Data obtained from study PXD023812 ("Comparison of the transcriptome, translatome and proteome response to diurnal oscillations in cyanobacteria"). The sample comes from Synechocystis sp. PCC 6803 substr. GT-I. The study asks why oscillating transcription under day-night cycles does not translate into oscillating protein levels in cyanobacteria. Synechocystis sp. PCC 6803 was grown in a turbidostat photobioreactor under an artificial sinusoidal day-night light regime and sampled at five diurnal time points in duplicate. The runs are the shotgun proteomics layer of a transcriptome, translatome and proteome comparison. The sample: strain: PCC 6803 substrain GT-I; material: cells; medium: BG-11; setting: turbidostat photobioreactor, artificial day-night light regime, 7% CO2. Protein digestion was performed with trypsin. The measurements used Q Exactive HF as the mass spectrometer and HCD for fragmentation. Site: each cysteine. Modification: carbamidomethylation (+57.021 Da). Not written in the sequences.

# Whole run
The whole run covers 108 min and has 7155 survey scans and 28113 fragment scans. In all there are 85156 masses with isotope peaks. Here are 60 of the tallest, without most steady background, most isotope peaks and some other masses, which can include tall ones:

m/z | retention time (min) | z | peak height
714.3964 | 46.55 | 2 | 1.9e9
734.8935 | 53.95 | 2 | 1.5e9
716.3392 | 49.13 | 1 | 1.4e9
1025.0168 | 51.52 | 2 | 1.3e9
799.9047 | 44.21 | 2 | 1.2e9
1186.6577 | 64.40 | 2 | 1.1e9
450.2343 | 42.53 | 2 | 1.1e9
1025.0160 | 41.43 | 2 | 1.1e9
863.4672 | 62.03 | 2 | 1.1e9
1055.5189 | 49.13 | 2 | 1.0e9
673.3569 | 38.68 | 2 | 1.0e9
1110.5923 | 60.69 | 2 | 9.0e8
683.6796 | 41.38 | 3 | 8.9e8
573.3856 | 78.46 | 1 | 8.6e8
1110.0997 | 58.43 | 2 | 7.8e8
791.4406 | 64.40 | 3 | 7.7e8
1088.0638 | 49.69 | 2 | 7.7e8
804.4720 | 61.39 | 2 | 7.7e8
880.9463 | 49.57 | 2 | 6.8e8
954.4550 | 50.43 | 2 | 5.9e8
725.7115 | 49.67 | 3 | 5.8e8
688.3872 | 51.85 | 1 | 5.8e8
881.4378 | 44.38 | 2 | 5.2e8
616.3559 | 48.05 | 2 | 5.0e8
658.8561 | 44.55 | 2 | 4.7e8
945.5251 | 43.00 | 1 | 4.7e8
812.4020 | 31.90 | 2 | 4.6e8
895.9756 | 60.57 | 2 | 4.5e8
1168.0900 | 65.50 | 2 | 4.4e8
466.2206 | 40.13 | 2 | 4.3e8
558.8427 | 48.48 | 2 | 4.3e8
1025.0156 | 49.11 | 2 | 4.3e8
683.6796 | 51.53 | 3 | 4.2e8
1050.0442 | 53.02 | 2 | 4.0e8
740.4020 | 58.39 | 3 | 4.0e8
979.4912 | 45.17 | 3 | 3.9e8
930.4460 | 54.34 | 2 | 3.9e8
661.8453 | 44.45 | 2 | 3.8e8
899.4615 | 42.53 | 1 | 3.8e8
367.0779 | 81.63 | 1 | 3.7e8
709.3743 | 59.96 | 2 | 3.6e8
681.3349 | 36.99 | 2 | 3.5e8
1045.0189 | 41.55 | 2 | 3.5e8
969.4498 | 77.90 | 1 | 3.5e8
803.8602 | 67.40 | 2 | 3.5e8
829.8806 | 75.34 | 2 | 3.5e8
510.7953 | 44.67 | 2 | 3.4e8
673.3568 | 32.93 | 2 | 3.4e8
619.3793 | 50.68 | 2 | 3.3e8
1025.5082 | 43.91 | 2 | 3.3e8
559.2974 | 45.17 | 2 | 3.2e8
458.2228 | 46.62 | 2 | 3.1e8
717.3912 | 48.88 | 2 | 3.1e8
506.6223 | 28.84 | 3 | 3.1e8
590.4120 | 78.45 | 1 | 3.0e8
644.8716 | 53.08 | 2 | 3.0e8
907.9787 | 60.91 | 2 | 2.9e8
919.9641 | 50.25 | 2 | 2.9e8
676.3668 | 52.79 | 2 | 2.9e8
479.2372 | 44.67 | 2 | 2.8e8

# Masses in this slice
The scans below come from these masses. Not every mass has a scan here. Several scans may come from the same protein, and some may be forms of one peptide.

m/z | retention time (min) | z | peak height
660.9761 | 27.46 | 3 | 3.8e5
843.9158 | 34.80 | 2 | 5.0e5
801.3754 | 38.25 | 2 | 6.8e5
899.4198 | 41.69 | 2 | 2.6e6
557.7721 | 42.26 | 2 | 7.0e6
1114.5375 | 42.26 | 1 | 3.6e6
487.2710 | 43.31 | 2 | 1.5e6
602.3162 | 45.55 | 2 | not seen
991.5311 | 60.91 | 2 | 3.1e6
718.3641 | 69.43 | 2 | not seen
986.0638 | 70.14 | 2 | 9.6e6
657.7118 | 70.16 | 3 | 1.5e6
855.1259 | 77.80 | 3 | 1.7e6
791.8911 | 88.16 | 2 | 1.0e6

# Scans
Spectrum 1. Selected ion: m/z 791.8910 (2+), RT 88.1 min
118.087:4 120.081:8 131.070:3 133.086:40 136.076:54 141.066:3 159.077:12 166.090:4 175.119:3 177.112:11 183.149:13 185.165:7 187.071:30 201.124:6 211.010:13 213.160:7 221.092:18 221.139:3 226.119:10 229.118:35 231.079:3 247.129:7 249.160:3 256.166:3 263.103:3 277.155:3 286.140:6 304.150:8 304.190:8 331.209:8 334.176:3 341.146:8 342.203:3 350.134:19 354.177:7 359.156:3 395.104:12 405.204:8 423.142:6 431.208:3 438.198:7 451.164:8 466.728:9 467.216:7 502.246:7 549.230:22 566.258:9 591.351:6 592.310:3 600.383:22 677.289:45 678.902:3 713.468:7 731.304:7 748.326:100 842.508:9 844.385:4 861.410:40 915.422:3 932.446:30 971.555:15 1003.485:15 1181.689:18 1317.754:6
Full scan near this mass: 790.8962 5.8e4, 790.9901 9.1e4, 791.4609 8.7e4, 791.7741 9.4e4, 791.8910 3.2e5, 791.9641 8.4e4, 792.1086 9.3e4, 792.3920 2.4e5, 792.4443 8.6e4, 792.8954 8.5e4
Match: [Gln->pyro-Glu]-QPDPQQAIAALYGEV, 99%
Peaks accounted for:
118.087 4 y1
120.081 8 unassigned
131.070 3 unassigned
133.086 40 unassigned
136.076 54 immonium Y
141.066 3 unassigned
159.077 12 internal GE-CO
166.090 4 unassigned
175.119 3 unassigned
177.112 11 unassigned
183.149 13 unassigned
185.165 7 unassigned
187.071 30 internal GE
201.124 6 unassigned
211.010 13 unassigned
213.160 7 unassigned
221.092 18 internal YG
221.139 3 unassigned
226.119 10 internal PQ
229.118 35 y2-H2O
231.079 3 unassigned
247.129 7 y2
249.160 3 internal LY-CO
256.166 3 internal AIA
263.103 3 unassigned
277.155 3 internal LY
286.140 6 y3-H2O
304.150 8 y3
304.190 8 unassigned
331.209 8 unassigned
334.176 3 internal LYG
341.146 8 internal DPQ
342.203 3 unassigned
350.134 19 internal YGE
354.177 7 internal PQQ
359.156 3 unassigned
395.104 12 unassigned
405.204 8 unassigned
423.142 6 unassigned
431.208 3 unassigned
438.198 7 internal PDPQ
451.164 8 unassigned
466.728 9 unassigned
467.216 7 y4
502.246 7 unassigned
549.230 22 b5
566.258 9 internal PDPQQ
591.351 6 unassigned
592.310 3 unassigned
600.383 22 unassigned
677.289 45 b6
678.902 3 unassigned
713.468 7 unassigned
731.304 7 b7-NH3
748.326 100 b7
842.508 9 unassigned
844.385 4 b8-NH3
861.410 40 b8
915.422 3 b9-NH3
932.446 30 b9
971.555 15 unassigned
1003.485 15 b10
1181.689 18 unassigned
1317.754 6 unassigned

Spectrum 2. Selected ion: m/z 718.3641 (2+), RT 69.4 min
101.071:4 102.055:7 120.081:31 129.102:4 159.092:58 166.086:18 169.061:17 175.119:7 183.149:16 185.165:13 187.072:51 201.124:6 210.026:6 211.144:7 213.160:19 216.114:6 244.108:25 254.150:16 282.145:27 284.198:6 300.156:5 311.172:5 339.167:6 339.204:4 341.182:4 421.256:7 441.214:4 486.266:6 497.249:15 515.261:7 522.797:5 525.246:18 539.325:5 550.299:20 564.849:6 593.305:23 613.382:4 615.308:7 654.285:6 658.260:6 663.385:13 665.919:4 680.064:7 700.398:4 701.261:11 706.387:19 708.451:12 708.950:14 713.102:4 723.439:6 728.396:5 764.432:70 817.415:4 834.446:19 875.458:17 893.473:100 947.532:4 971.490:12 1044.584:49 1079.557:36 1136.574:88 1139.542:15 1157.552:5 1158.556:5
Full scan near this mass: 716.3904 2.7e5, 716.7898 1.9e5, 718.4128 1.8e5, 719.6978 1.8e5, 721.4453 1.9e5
Match: EGLGWETLRDLF, 99%
Peaks accounted for:
101.071 4 unassigned
102.055 7 a1
120.081 31 immonium F
129.102 4 unassigned
159.092 58 immonium W
166.086 18 y1
169.061 17 b2-H2O
175.119 7 unassigned
183.149 16 unassigned
185.165 13 unassigned
187.072 51 b2
201.124 6 unassigned
210.026 6 unassigned
211.144 7 unassigned
213.160 19 unassigned
216.114 6 internal GW-CO
244.108 25 internal GW
254.150 16 unassigned
282.145 27 b3-H2O
284.198 6 unassigned
300.156 5 b3
311.172 5 unassigned
339.167 6 b4-H2O
339.204 4 unassigned
341.182 4 unassigned
421.256 7 unassigned
441.214 4 unassigned
486.266 6 internal TLRD
497.249 15 unassigned
515.261 7 unassigned
522.797 5 unassigned
525.246 18 b5-H2O
539.325 5 unassigned
550.299 20 y4
564.849 6 unassigned
593.305 23 unassigned
613.382 4 unassigned
615.308 7 unassigned
654.285 6 b6-H2O
658.260 6 unassigned
663.385 13 y5
665.919 4 unassigned
680.064 7 unassigned
700.398 4 unassigned
701.261 11 unassigned
706.387 19 unassigned
708.451 12 unassigned
708.950 14 unassigned
713.102 4 unassigned
723.439 6 unassigned
728.396 5 unassigned
764.432 70 y6
817.415 4 unassigned
834.446 19 unassigned
875.458 17 y7-H2O
893.473 100 y7
947.532 4 unassigned
971.490 12 unassigned
1044.584 49 unassigned
1079.557 36 y8
1136.574 88 y9
1139.542 15 b10-H2O
1157.552 5 b10
1158.556 5 b10 isotope

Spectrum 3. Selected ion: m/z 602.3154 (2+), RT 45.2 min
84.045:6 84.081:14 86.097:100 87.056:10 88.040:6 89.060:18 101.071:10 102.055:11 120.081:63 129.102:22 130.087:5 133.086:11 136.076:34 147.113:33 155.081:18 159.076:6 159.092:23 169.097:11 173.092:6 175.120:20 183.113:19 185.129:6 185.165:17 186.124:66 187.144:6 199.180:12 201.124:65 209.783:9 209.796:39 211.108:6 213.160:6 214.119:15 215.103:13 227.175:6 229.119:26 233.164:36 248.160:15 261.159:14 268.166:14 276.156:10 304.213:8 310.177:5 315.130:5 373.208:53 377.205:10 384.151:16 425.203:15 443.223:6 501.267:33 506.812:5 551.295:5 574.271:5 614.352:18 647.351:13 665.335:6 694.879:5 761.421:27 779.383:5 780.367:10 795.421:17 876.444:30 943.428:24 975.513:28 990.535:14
Match: EVVDFLGAPEK, 99%
Peaks accounted for:
84.045 6 immonium E-H2O
84.081 14 immonium K-NH3
86.097 100 immonium L/I
87.056 10 unassigned
88.040 6 immonium D
89.060 18 unassigned
101.071 10 unassigned
102.055 11 a1
120.081 63 immonium F
129.102 22 y1-H2O
130.087 5 y1-NH3
133.086 11 unassigned
136.076 34 unassigned
147.113 33 y1
155.081 18 unassigned
159.076 6 unassigned
159.092 23 unassigned
169.097 11 internal AP
173.092 6 unassigned
175.120 20 unassigned
183.113 19 unassigned
185.129 6 unassigned
185.165 17 unassigned
186.124 66 unassigned
187.144 6 unassigned
199.180 12 unassigned
201.124 65 a2
209.783 9 unassigned
209.796 39 unassigned
211.108 6 b2-H2O
213.160 6 unassigned
214.119 15 unassigned
215.103 13 internal VD
227.175 6 unassigned
229.119 26 b2
233.164 36 internal FL-CO
248.160 15 unassigned
261.159 14 internal FL
268.166 14 unassigned
276.156 10 y2
304.213 8 unassigned
310.177 5 b3-H2O
315.130 5 unassigned
373.208 53 y3
377.205 10 unassigned
384.151 16 unassigned
425.203 15 b4-H2O
443.223 6 unassigned
501.267 33 y5
506.812 5 unassigned
551.295 5 unassigned
574.271 5 unassigned
614.352 18 y6
647.351 13 unassigned
665.335 6 unassigned
694.879 5 unassigned
761.421 27 y7
779.383 5 unassigned
780.367 10 unassigned
795.421 17 unassigned
876.444 30 y8
943.428 24 unassigned
975.513 28 y9
990.535 14 unassigned

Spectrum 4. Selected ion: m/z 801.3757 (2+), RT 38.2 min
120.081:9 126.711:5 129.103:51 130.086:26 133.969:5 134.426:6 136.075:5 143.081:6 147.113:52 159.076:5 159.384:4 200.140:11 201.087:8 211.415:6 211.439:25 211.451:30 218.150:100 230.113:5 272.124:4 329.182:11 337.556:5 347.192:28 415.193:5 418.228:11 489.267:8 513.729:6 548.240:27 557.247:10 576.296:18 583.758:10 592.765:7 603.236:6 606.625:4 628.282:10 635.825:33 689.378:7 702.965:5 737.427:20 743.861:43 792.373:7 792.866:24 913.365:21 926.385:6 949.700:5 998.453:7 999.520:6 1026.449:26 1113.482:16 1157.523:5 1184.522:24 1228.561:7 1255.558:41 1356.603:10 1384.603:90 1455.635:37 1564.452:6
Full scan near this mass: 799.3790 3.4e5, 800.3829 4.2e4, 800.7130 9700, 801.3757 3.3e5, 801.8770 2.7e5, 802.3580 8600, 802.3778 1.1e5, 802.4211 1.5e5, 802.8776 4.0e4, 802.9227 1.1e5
Match: DTDRDYFLSAAEAK, 99%
Peaks accounted for:
120.081 9 immonium F
126.711 5 unassigned
129.103 51 y1-H2O
130.086 26 y1-NH3
133.969 5 unassigned
134.426 6 unassigned
136.075 5 immonium Y
143.081 6 internal AA
147.113 52 y1
159.076 5 internal SA
159.384 4 unassigned
200.140 11 y2-H2O
201.087 8 internal AE
211.415 6 unassigned
211.439 25 unassigned
211.451 30 unassigned
218.150 100 y2
230.113 5 internal SAA
272.124 4 internal AAE
329.182 11 y3-H2O
337.556 5 unassigned
347.192 28 y3
415.193 5 unassigned
418.228 11 y4
489.267 8 y5
513.729 6 b8(2+)
548.240 27 b9-H2O(2+)
557.247 10 b9(2+)
576.296 18 y6
583.758 10 b10-H2O(2+)
592.765 7 b10(2+)
603.236 6 b5
606.625 4 unassigned
628.282 10 b11(2+)
635.825 33 y11(2+)
689.378 7 y7
702.965 5 unassigned
737.427 20 unassigned
743.861 43 y13(2+)
792.373 7 p-H2O(2+)
792.866 24 p-NH3(2+)
913.365 21 b7
926.385 6 unassigned
949.700 5 unassigned
998.453 7 a8
999.520 6 y9
1026.449 26 b8
1113.482 16 b9
1157.523 5 unassigned
1184.522 24 b10
1228.561 7 unassigned
1255.558 41 b11
1356.603 10 a12
1384.603 90 b12
1455.635 37 b13
1564.452 6 unassigned

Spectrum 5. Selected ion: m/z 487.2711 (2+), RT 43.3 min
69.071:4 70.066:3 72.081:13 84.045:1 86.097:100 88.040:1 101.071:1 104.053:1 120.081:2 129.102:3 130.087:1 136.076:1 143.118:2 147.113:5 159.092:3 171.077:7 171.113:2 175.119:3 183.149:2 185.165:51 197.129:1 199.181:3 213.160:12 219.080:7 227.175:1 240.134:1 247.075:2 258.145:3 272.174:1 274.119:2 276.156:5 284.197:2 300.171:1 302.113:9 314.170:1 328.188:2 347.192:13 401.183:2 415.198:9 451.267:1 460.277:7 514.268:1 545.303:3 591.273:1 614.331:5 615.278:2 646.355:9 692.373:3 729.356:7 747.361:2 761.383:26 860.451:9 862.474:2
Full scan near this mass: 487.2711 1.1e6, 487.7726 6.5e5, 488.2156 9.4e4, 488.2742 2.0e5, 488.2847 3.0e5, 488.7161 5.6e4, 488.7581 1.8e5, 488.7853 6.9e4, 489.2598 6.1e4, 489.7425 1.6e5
Match: IVDWLAEK, 99%
Peaks accounted for:
69.071 4 unassigned
70.066 3 unassigned
72.081 13 immonium V
84.045 1 immonium E-H2O
86.097 100 immonium L/I
88.040 1 immonium D
101.071 1 unassigned
104.053 1 unassigned
120.081 2 unassigned
129.102 3 y1-H2O
130.087 1 y1-NH3
136.076 1 unassigned
143.118 2 unassigned
147.113 5 y1
159.092 3 immonium W
171.077 7 unassigned
171.113 2 unassigned
175.119 3 unassigned
183.149 2 unassigned
185.165 51 a2
197.129 1 unassigned
199.181 3 unassigned
213.160 12 b2
219.080 7 unassigned
227.175 1 unassigned
240.134 1 unassigned
247.075 2 unassigned
258.145 3 y2-H2O
272.174 1 internal WL-CO
274.119 2 internal DW-CO
276.156 5 y2
284.197 2 unassigned
300.171 1 internal WL
302.113 9 internal DW
314.170 1 internal LAE
328.188 2 b3
347.192 13 y3
401.183 2 internal VDW
415.198 9 internal DWL
451.267 1 unassigned
460.277 7 y4
514.268 1 b4
545.303 3 unassigned
591.273 1 unassigned
614.331 5 unassigned
615.278 2 unassigned
646.355 9 y5
692.373 3 unassigned
729.356 7 unassigned
747.361 2 unassigned
761.383 26 y6
860.451 9 y7
862.474 2 unassigned

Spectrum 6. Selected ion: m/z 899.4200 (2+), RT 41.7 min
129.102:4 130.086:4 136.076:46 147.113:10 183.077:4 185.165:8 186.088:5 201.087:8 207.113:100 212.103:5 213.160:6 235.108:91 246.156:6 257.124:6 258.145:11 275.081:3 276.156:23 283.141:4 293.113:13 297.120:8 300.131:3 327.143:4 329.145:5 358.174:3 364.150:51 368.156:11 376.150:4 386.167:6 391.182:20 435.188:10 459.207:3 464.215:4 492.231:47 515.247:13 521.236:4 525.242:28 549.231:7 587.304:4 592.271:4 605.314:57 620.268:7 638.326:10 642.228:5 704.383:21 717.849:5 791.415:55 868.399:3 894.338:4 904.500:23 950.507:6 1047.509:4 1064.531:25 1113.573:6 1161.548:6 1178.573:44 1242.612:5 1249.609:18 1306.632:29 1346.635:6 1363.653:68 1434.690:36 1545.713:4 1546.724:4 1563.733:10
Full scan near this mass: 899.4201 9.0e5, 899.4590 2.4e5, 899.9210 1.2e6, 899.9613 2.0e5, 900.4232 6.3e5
Match: AYEAGGANCLSVLTDEK, 99%
Peaks accounted for:
129.102 4 y1-H2O
130.086 4 y1-NH3
136.076 46 immonium Y
147.113 10 y1
183.077 4 internal EA-H2O
185.165 8 internal VL-CO
186.088 5 internal AN
201.087 8 internal EA
207.113 100 a2
212.103 5 unassigned
213.160 6 internal VL
235.108 91 b2
246.156 6 unassigned
257.124 6 internal AGGA
258.145 11 y2-H2O
275.081 3 internal NC
276.156 23 y2
283.141 4 unassigned
293.113 13 internal YE
297.120 8 unassigned
300.131 3 internal GGAN
327.143 4 unassigned
329.145 5 unassigned
358.174 3 unassigned
364.150 51 b3
368.156 11 unassigned
376.150 4 unassigned
386.167 6 unassigned
391.182 20 y3
435.188 10 b4
459.207 3 internal LTDE
464.215 4 unassigned
492.231 47 y4
515.247 13 unassigned
521.236 4 a6
525.242 28 unassigned
549.231 7 b6
587.304 4 y5-H2O
592.271 4 a7
605.314 57 y5
620.268 7 b7
638.326 10 unassigned
642.228 5 unassigned
704.383 21 y6
717.849 5 y14(2+)
791.415 55 y7
868.399 3 unassigned
894.338 4 b9
904.500 23 y8
950.507 6 unassigned
1047.509 4 y9-NH3
1064.531 25 y9
1113.573 6 unassigned
1161.548 6 y10-NH3
1178.573 44 y10
1242.612 5 unassigned
1249.609 18 y11
1306.632 29 unassigned
1346.635 6 y13-NH3
1363.653 68 y13
1434.690 36 y14
1545.713 4 y15-H2O
1546.724 4 y15-H2O isotope
1563.733 10 y15

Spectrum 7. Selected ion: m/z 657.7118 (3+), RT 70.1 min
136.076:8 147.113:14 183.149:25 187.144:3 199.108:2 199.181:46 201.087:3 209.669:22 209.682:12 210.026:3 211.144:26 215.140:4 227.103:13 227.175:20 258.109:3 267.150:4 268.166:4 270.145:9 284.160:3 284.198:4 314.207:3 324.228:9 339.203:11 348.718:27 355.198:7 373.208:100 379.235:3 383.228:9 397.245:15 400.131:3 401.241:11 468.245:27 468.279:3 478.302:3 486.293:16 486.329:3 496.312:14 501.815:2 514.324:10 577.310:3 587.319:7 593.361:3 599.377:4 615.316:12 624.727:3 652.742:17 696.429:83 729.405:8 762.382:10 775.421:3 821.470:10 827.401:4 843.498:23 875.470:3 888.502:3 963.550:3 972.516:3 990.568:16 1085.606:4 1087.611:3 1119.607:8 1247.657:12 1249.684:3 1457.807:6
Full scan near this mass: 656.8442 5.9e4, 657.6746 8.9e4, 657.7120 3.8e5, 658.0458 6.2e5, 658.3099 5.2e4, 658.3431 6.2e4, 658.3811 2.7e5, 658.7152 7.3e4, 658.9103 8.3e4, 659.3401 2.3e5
Match: IISTVPLGAEFFPLLPEK, 99%
Peaks accounted for:
136.076 8 unassigned
147.113 14 y1
183.149 25 internal PL-CO
187.144 3 unassigned
199.108 2 internal PE-CO
199.181 46 a2
201.087 3 internal AE
209.669 22 unassigned
209.682 12 unassigned
210.026 3 unassigned
211.144 26 internal PL
215.140 4 unassigned
227.103 13 internal PE
227.175 20 b2
258.109 3 internal GAE
267.150 4 unassigned
268.166 4 internal PLG
270.145 9 unassigned
284.160 3 unassigned
284.198 4 unassigned
314.207 3 b3
324.228 9 internal PLL
339.203 11 internal PLGA
348.718 27 y6(2+)
355.198 7 y3-H2O
373.208 100 y3
379.235 3 unassigned
383.228 9 unassigned
397.245 15 b4-H2O
400.131 3 unassigned
401.241 11 internal ISTV
468.245 27 internal PLGAE
468.279 3 y4-H2O
478.302 3 unassigned
486.293 16 y4
486.329 3 a5
496.312 14 b5-H2O
501.815 2 unassigned
514.324 10 b5
577.310 3 unassigned
587.319 7 y10-NH3(2+)
593.361 3 b6-H2O
599.377 4 y5
615.316 12 internal PLGAEF
624.727 3 unassigned
652.742 17 unassigned
696.429 83 y6
729.405 8 y13(2+)
762.382 10 unassigned
775.421 3 unassigned
821.470 10 unassigned
827.401 4 unassigned
843.498 23 y7
875.470 3 unassigned
888.502 3 unassigned
963.550 3 b10-H2O
972.516 3 unassigned
990.568 16 y8
1085.606 4 unassigned
1087.611 3 unassigned
1119.607 8 y9
1247.657 12 y11
1249.684 3 unassigned
1457.807 6 y13

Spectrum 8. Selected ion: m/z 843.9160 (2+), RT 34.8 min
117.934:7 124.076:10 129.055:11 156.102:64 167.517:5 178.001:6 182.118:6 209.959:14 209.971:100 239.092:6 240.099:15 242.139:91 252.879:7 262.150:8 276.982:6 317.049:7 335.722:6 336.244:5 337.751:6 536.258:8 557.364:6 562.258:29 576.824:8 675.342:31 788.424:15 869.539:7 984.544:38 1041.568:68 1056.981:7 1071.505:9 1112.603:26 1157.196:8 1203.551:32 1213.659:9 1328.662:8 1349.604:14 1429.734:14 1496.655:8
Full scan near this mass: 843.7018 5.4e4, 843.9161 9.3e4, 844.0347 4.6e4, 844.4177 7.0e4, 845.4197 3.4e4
Match: EQTDTAGPVIIGQDSR, 99%
Peaks accounted for:
117.934 7 unassigned
124.076 10 unassigned
129.055 11 unassigned
156.102 64 unassigned
167.517 5 unassigned
178.001 6 unassigned
182.118 6 unassigned
209.959 14 unassigned
209.971 100 unassigned
239.092 6 unassigned
240.099 15 b2-H2O
242.139 91 unassigned
252.879 7 unassigned
262.150 8 y2
276.982 6 unassigned
317.049 7 unassigned
335.722 6 unassigned
336.244 5 unassigned
337.751 6 unassigned
536.258 8 unassigned
557.364 6 unassigned
562.258 29 y5
576.824 8 unassigned
675.342 31 y6
788.424 15 y7
869.539 7 unassigned
984.544 38 y9
1041.568 68 y10
1056.981 7 unassigned
1071.505 9 unassigned
1112.603 26 y11
1157.196 8 unassigned
1203.551 32 unassigned
1213.659 9 y12
1328.662 8 unassigned
1349.604 14 unassigned
1429.734 14 y14
1496.655 8 unassigned

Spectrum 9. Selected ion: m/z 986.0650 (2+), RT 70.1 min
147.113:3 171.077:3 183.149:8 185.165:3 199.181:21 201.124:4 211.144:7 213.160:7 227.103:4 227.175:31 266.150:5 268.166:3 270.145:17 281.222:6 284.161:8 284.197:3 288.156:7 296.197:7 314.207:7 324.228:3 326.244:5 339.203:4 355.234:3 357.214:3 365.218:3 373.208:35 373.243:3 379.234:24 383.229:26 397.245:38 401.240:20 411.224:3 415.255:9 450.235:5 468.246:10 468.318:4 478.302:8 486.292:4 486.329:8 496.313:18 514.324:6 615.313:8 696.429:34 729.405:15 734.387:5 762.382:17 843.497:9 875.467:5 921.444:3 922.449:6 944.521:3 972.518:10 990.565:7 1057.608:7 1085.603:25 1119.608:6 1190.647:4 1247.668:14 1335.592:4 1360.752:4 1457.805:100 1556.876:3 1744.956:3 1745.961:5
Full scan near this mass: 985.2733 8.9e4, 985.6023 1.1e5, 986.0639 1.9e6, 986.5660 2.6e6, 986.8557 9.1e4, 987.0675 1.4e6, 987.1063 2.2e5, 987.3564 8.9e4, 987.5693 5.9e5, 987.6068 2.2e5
Same neutral mass as scan 7, in a different charge state and at about the same time. Recurring here: that scan's y4, y6, y7, y8, y9, y11, y13 and y13(2+).
Match: IISTVPLGAEFFPLLPEK, 99%
Peaks accounted for:
147.113 3 y1
171.077 3 unassigned
183.149 8 internal PL-CO
185.165 3 unassigned
199.181 21 a2
201.124 4 internal IS
211.144 7 internal PL
213.160 7 unassigned
227.103 4 internal PE
227.175 31 b2
266.150 5 unassigned
268.166 3 internal PLG
270.145 17 internal STV-H2O
281.222 6 unassigned
284.161 8 unassigned
284.197 3 unassigned
288.156 7 internal STV
296.197 7 b3-H2O
314.207 7 b3
324.228 3 internal PLL
326.244 5 unassigned
339.203 4 internal PLGA
355.234 3 unassigned
357.214 3 unassigned
365.218 3 unassigned
373.208 35 y3
373.243 3 unassigned
379.234 24 unassigned
383.229 26 unassigned
397.245 38 b4-H2O
401.240 20 internal ISTV
411.224 3 unassigned
415.255 9 b4
450.235 5 unassigned
468.246 10 internal PLGAE
468.318 4 unassigned
478.302 8 unassigned
486.292 4 y4
486.329 8 a5
496.313 18 b5-H2O
514.324 6 b5
615.313 8 internal PLGAEF
696.429 34 y6
729.405 15 y13(2+)
734.387 5 unassigned
762.382 17 unassigned
843.497 9 y7
875.467 5 unassigned
921.444 3 unassigned
922.449 6 unassigned
944.521 3 unassigned
972.518 10 unassigned
990.565 7 y8
1057.608 7 unassigned
1085.603 25 unassigned
1119.608 6 y9
1190.647 4 y10
1247.668 14 y11
1335.592 4 unassigned
1360.752 4 y12
1457.805 100 y13
1556.876 3 y14
1744.956 3 y16
1745.961 5 y16 isotope

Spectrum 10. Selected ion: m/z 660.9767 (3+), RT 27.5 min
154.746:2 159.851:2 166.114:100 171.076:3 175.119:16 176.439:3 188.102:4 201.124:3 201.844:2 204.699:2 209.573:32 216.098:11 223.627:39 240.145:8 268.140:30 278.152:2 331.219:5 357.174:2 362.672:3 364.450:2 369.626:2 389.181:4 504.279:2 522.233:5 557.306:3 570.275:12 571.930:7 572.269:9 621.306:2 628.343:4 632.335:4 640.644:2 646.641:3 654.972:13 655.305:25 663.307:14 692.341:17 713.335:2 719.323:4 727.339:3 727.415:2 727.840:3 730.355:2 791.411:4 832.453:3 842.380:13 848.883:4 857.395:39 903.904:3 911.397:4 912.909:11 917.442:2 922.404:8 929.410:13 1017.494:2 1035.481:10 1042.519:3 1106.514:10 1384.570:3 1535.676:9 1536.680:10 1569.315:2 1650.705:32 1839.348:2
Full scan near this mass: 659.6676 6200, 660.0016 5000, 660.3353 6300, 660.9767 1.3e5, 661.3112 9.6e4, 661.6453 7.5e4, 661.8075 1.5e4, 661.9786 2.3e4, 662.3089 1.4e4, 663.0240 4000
Match: [Gln->pyro-Glu]-QRPYQGESLGGTYDDRR, 99%
Peaks accounted for:
154.746 2 unassigned
159.851 2 unassigned
166.114 100 y2(2+)
171.076 3 unassigned
175.119 16 y1
176.439 3 unassigned
188.102 4 unassigned
201.124 3 internal SL
201.844 2 unassigned
204.699 2 unassigned
209.573 32 unassigned
216.098 11 internal GGT
223.627 39 y3(2+)
240.145 8 a2
268.140 30 b2
278.152 2 unassigned
331.219 5 y2
357.174 2 b6(2+)
362.672 3 y5(2+)
364.450 2 unassigned
369.626 2 unassigned
389.181 4 internal PYQ
504.279 2 unassigned
522.233 5 unassigned
557.306 3 unassigned
570.275 12 y10(2+)
571.930 7 y15(3+)
572.269 9 y15(3+) isotope
621.306 2 unassigned
628.343 4 unassigned
632.335 4 unassigned
640.644 2 unassigned
646.641 3 unassigned
654.972 13 p-H2O(3+)
655.305 25 p-NH3(3+)
663.307 14 y12(2+)
692.341 17 unassigned
713.335 2 b6
719.323 4 unassigned
727.339 3 y13(2+)
727.415 2 unassigned
727.840 3 y13(2+) isotope
730.355 2 unassigned
791.411 4 unassigned
832.453 3 unassigned
842.380 13 b7
848.883 4 y15-NH3(2+)
857.395 39 y15(2+)
903.904 3 b16(2+)
911.397 4 b8-H2O
912.909 11 unassigned
917.442 2 unassigned
922.404 8 y8-NH3
929.410 13 b8
1017.494 2 unassigned
1035.481 10 y9-NH3
1042.519 3 unassigned
1106.514 10 unassigned
1384.570 3 unassigned
1535.676 9 b14
1536.680 10 b14 isotope
1569.315 2 unassigned
1650.705 32 b15
1839.348 2 unassigned

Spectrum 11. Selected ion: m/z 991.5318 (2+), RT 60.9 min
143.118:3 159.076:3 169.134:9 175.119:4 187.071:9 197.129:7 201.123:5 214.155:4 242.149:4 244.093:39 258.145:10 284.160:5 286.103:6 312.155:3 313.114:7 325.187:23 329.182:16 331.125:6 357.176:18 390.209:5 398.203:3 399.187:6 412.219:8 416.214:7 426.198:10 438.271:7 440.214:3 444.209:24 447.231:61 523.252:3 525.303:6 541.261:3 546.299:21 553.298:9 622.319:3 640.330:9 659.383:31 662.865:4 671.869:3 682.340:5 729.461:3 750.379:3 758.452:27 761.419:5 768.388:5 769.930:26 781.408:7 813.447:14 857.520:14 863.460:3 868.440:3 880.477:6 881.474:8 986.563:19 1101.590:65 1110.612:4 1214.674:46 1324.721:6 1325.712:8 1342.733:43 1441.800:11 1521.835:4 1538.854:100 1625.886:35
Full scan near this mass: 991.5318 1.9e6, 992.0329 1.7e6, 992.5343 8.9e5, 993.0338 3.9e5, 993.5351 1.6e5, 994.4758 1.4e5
Match: DAGLSPVQIDEVVLVGGGTR, 99%
Peaks accounted for:
143.118 3 unassigned
159.076 3 a2
169.134 9 internal PV-CO
175.119 4 y1
187.071 9 b2
197.129 7 internal PV
201.123 5 internal LS
214.155 4 internal QI-CO
242.149 4 internal QI
244.093 39 b3
258.145 10 internal GLS
284.160 5 internal SPV
286.103 6 unassigned
312.155 3 unassigned
313.114 7 unassigned
325.187 23 internal PVQ
329.182 16 a4
331.125 6 unassigned
357.176 18 b4
390.209 5 y4
398.203 3 unassigned
399.187 6 unassigned
412.219 8 internal SPVQ
416.214 7 a5
426.198 10 b5-H2O
438.271 7 internal PVQI
440.214 3 unassigned
444.209 24 b5
447.231 61 y5
523.252 3 b6-H2O
525.303 6 unassigned
541.261 3 b6
546.299 21 y6
553.298 9 internal PVQID
622.319 3 b7-H2O
640.330 9 b7
659.383 31 y7
662.865 4 y13-H2O(2+)
671.869 3 y13(2+)
682.340 5 internal PVQIDE
729.461 3 unassigned
750.379 3 b8-H2O
758.452 27 y8
761.419 5 y15-NH3(2+)
768.388 5 b8
769.930 26 y15(2+)
781.408 7 unassigned
813.447 14 y16(2+)
857.520 14 y9
863.460 3 b9-H2O
868.440 3 unassigned
880.477 6 unassigned
881.474 8 b9
986.563 19 y10
1101.590 65 y11
1110.612 4 unassigned
1214.674 46 y12
1324.721 6 y13-H2O
1325.712 8 y13-NH3
1342.733 43 y13
1441.800 11 y14
1521.835 4 y15-NH3
1538.854 100 y15
1625.886 35 y16

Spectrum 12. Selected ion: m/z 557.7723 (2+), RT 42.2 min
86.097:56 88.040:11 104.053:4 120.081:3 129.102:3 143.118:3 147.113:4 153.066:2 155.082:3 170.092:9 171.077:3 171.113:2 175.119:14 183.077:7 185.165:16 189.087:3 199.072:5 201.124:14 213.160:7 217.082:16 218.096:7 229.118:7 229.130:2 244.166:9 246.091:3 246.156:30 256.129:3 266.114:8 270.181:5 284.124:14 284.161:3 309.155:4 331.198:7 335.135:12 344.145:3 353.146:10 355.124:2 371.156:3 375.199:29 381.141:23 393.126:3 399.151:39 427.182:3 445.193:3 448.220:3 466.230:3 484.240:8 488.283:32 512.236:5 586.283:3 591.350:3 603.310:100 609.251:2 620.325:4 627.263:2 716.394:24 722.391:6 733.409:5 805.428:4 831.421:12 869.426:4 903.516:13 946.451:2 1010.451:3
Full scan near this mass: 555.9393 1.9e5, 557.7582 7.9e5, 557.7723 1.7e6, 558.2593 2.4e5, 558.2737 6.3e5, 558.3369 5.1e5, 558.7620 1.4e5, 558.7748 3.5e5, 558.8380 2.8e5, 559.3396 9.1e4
Match: [Gln->pyro-Glu]-QATDIDIEAR, 99%
Peaks accounted for:
86.097 56 immonium L/I
88.040 11 immonium D
104.053 4 unassigned
120.081 3 unassigned
129.102 3 unassigned
143.118 3 unassigned
147.113 4 unassigned
153.066 2 unassigned
155.082 3 a2
170.092 9 unassigned
171.077 3 unassigned
171.113 2 unassigned
175.119 14 y1
183.077 7 b2
185.165 16 unassigned
189.087 3 internal TD-CO
199.072 5 internal TD-H2O
201.124 14 internal DI-CO
213.160 7 unassigned
217.082 16 internal TD
218.096 7 unassigned
229.118 7 internal DI
229.130 2 y2-NH3
244.166 9 unassigned
246.091 3 unassigned
246.156 30 y2
256.129 3 a3
266.114 8 b3-H2O
270.181 5 unassigned
284.124 14 b3
284.161 3 unassigned
309.155 4 unassigned
331.198 7 unassigned
335.135 12 unassigned
344.145 3 internal DID
353.146 10 unassigned
355.124 2 unassigned
371.156 3 a4
375.199 29 y3
381.141 23 b4-H2O
393.126 3 unassigned
399.151 39 b4
427.182 3 unassigned
445.193 3 internal TDID
448.220 3 unassigned
466.230 3 unassigned
484.240 8 a5
488.283 32 y4
512.236 5 b5
586.283 3 y5-NH3
591.350 3 unassigned
603.310 100 y5
609.251 2 b6-H2O
620.325 4 unassigned
627.263 2 b6
716.394 24 y6
722.391 6 unassigned
733.409 5 unassigned
805.428 4 unassigned
831.421 12 y7
869.426 4 unassigned
903.516 13 unassigned
946.451 2 unassigned
1010.451 3 unassigned
Looks chimeric with: IVGIISGISEK, charge 2, m/z 558.34; its peaks: y1 147.113, b2 213.160, b3 270.181, y6 620.325, y7 733.409, y9 903.516

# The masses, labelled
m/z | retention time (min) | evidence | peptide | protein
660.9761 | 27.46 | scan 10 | [Gln->pyro-Glu]-QRPYQGESLGGTYDDRR | dnaK3
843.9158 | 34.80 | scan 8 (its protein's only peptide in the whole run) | EQTDTAGPVIIGQDSR | glmM (rests on one peptide)
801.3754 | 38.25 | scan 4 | DTDRDYFLSAAEAK | clpP3
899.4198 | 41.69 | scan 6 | AYEAGGANCLSVLTDEK | trpC
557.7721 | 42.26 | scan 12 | [Gln->pyro-Glu]-QATDIDIEAR | clpP3
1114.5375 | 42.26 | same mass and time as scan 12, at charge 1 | [Gln->pyro-Glu]-QATDIDIEAR | clpP3
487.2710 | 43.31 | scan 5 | IVDWLAEK | dnaK3
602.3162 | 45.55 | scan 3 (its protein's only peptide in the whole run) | EVVDFLGAPEK | Slr0904 protein (Q55372) (rests on one peptide)
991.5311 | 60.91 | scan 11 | DAGLSPVQIDEVVLVGGGTR | dnaK3
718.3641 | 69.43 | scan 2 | EGLGWETLRDLF | Sll0216 protein (P72724)
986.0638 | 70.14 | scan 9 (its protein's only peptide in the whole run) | IISTVPLGAEFFPLLPEK | fmt (rests on one peptide)
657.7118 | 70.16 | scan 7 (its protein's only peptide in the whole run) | IISTVPLGAEFFPLLPEK | fmt (rests on one peptide)
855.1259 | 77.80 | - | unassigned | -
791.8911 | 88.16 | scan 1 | [Gln->pyro-Glu]-QPDPQQAIAALYGEV | trpC

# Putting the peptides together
- Scans 1 and 6: 2 peptides of Indole-3-glycerol phosphate synthase (trpC, Q55508). These scans cover residues 107-123 and 281-295 of its 295 residues.
- Scans 4 and 12: 2 peptides of Probable ATP-dependent Clp protease proteolytic subunit 3 (clpP3, P74467). These scans cover residues 136-145 and 172-185 of its 202 residues.
- Scans 5, 10 and 11: 3 peptides of Chaperone protein dnaK3 (dnaK3, P73098). These scans cover residues 231-238, 321-340 and 696-712 of its 771 residues.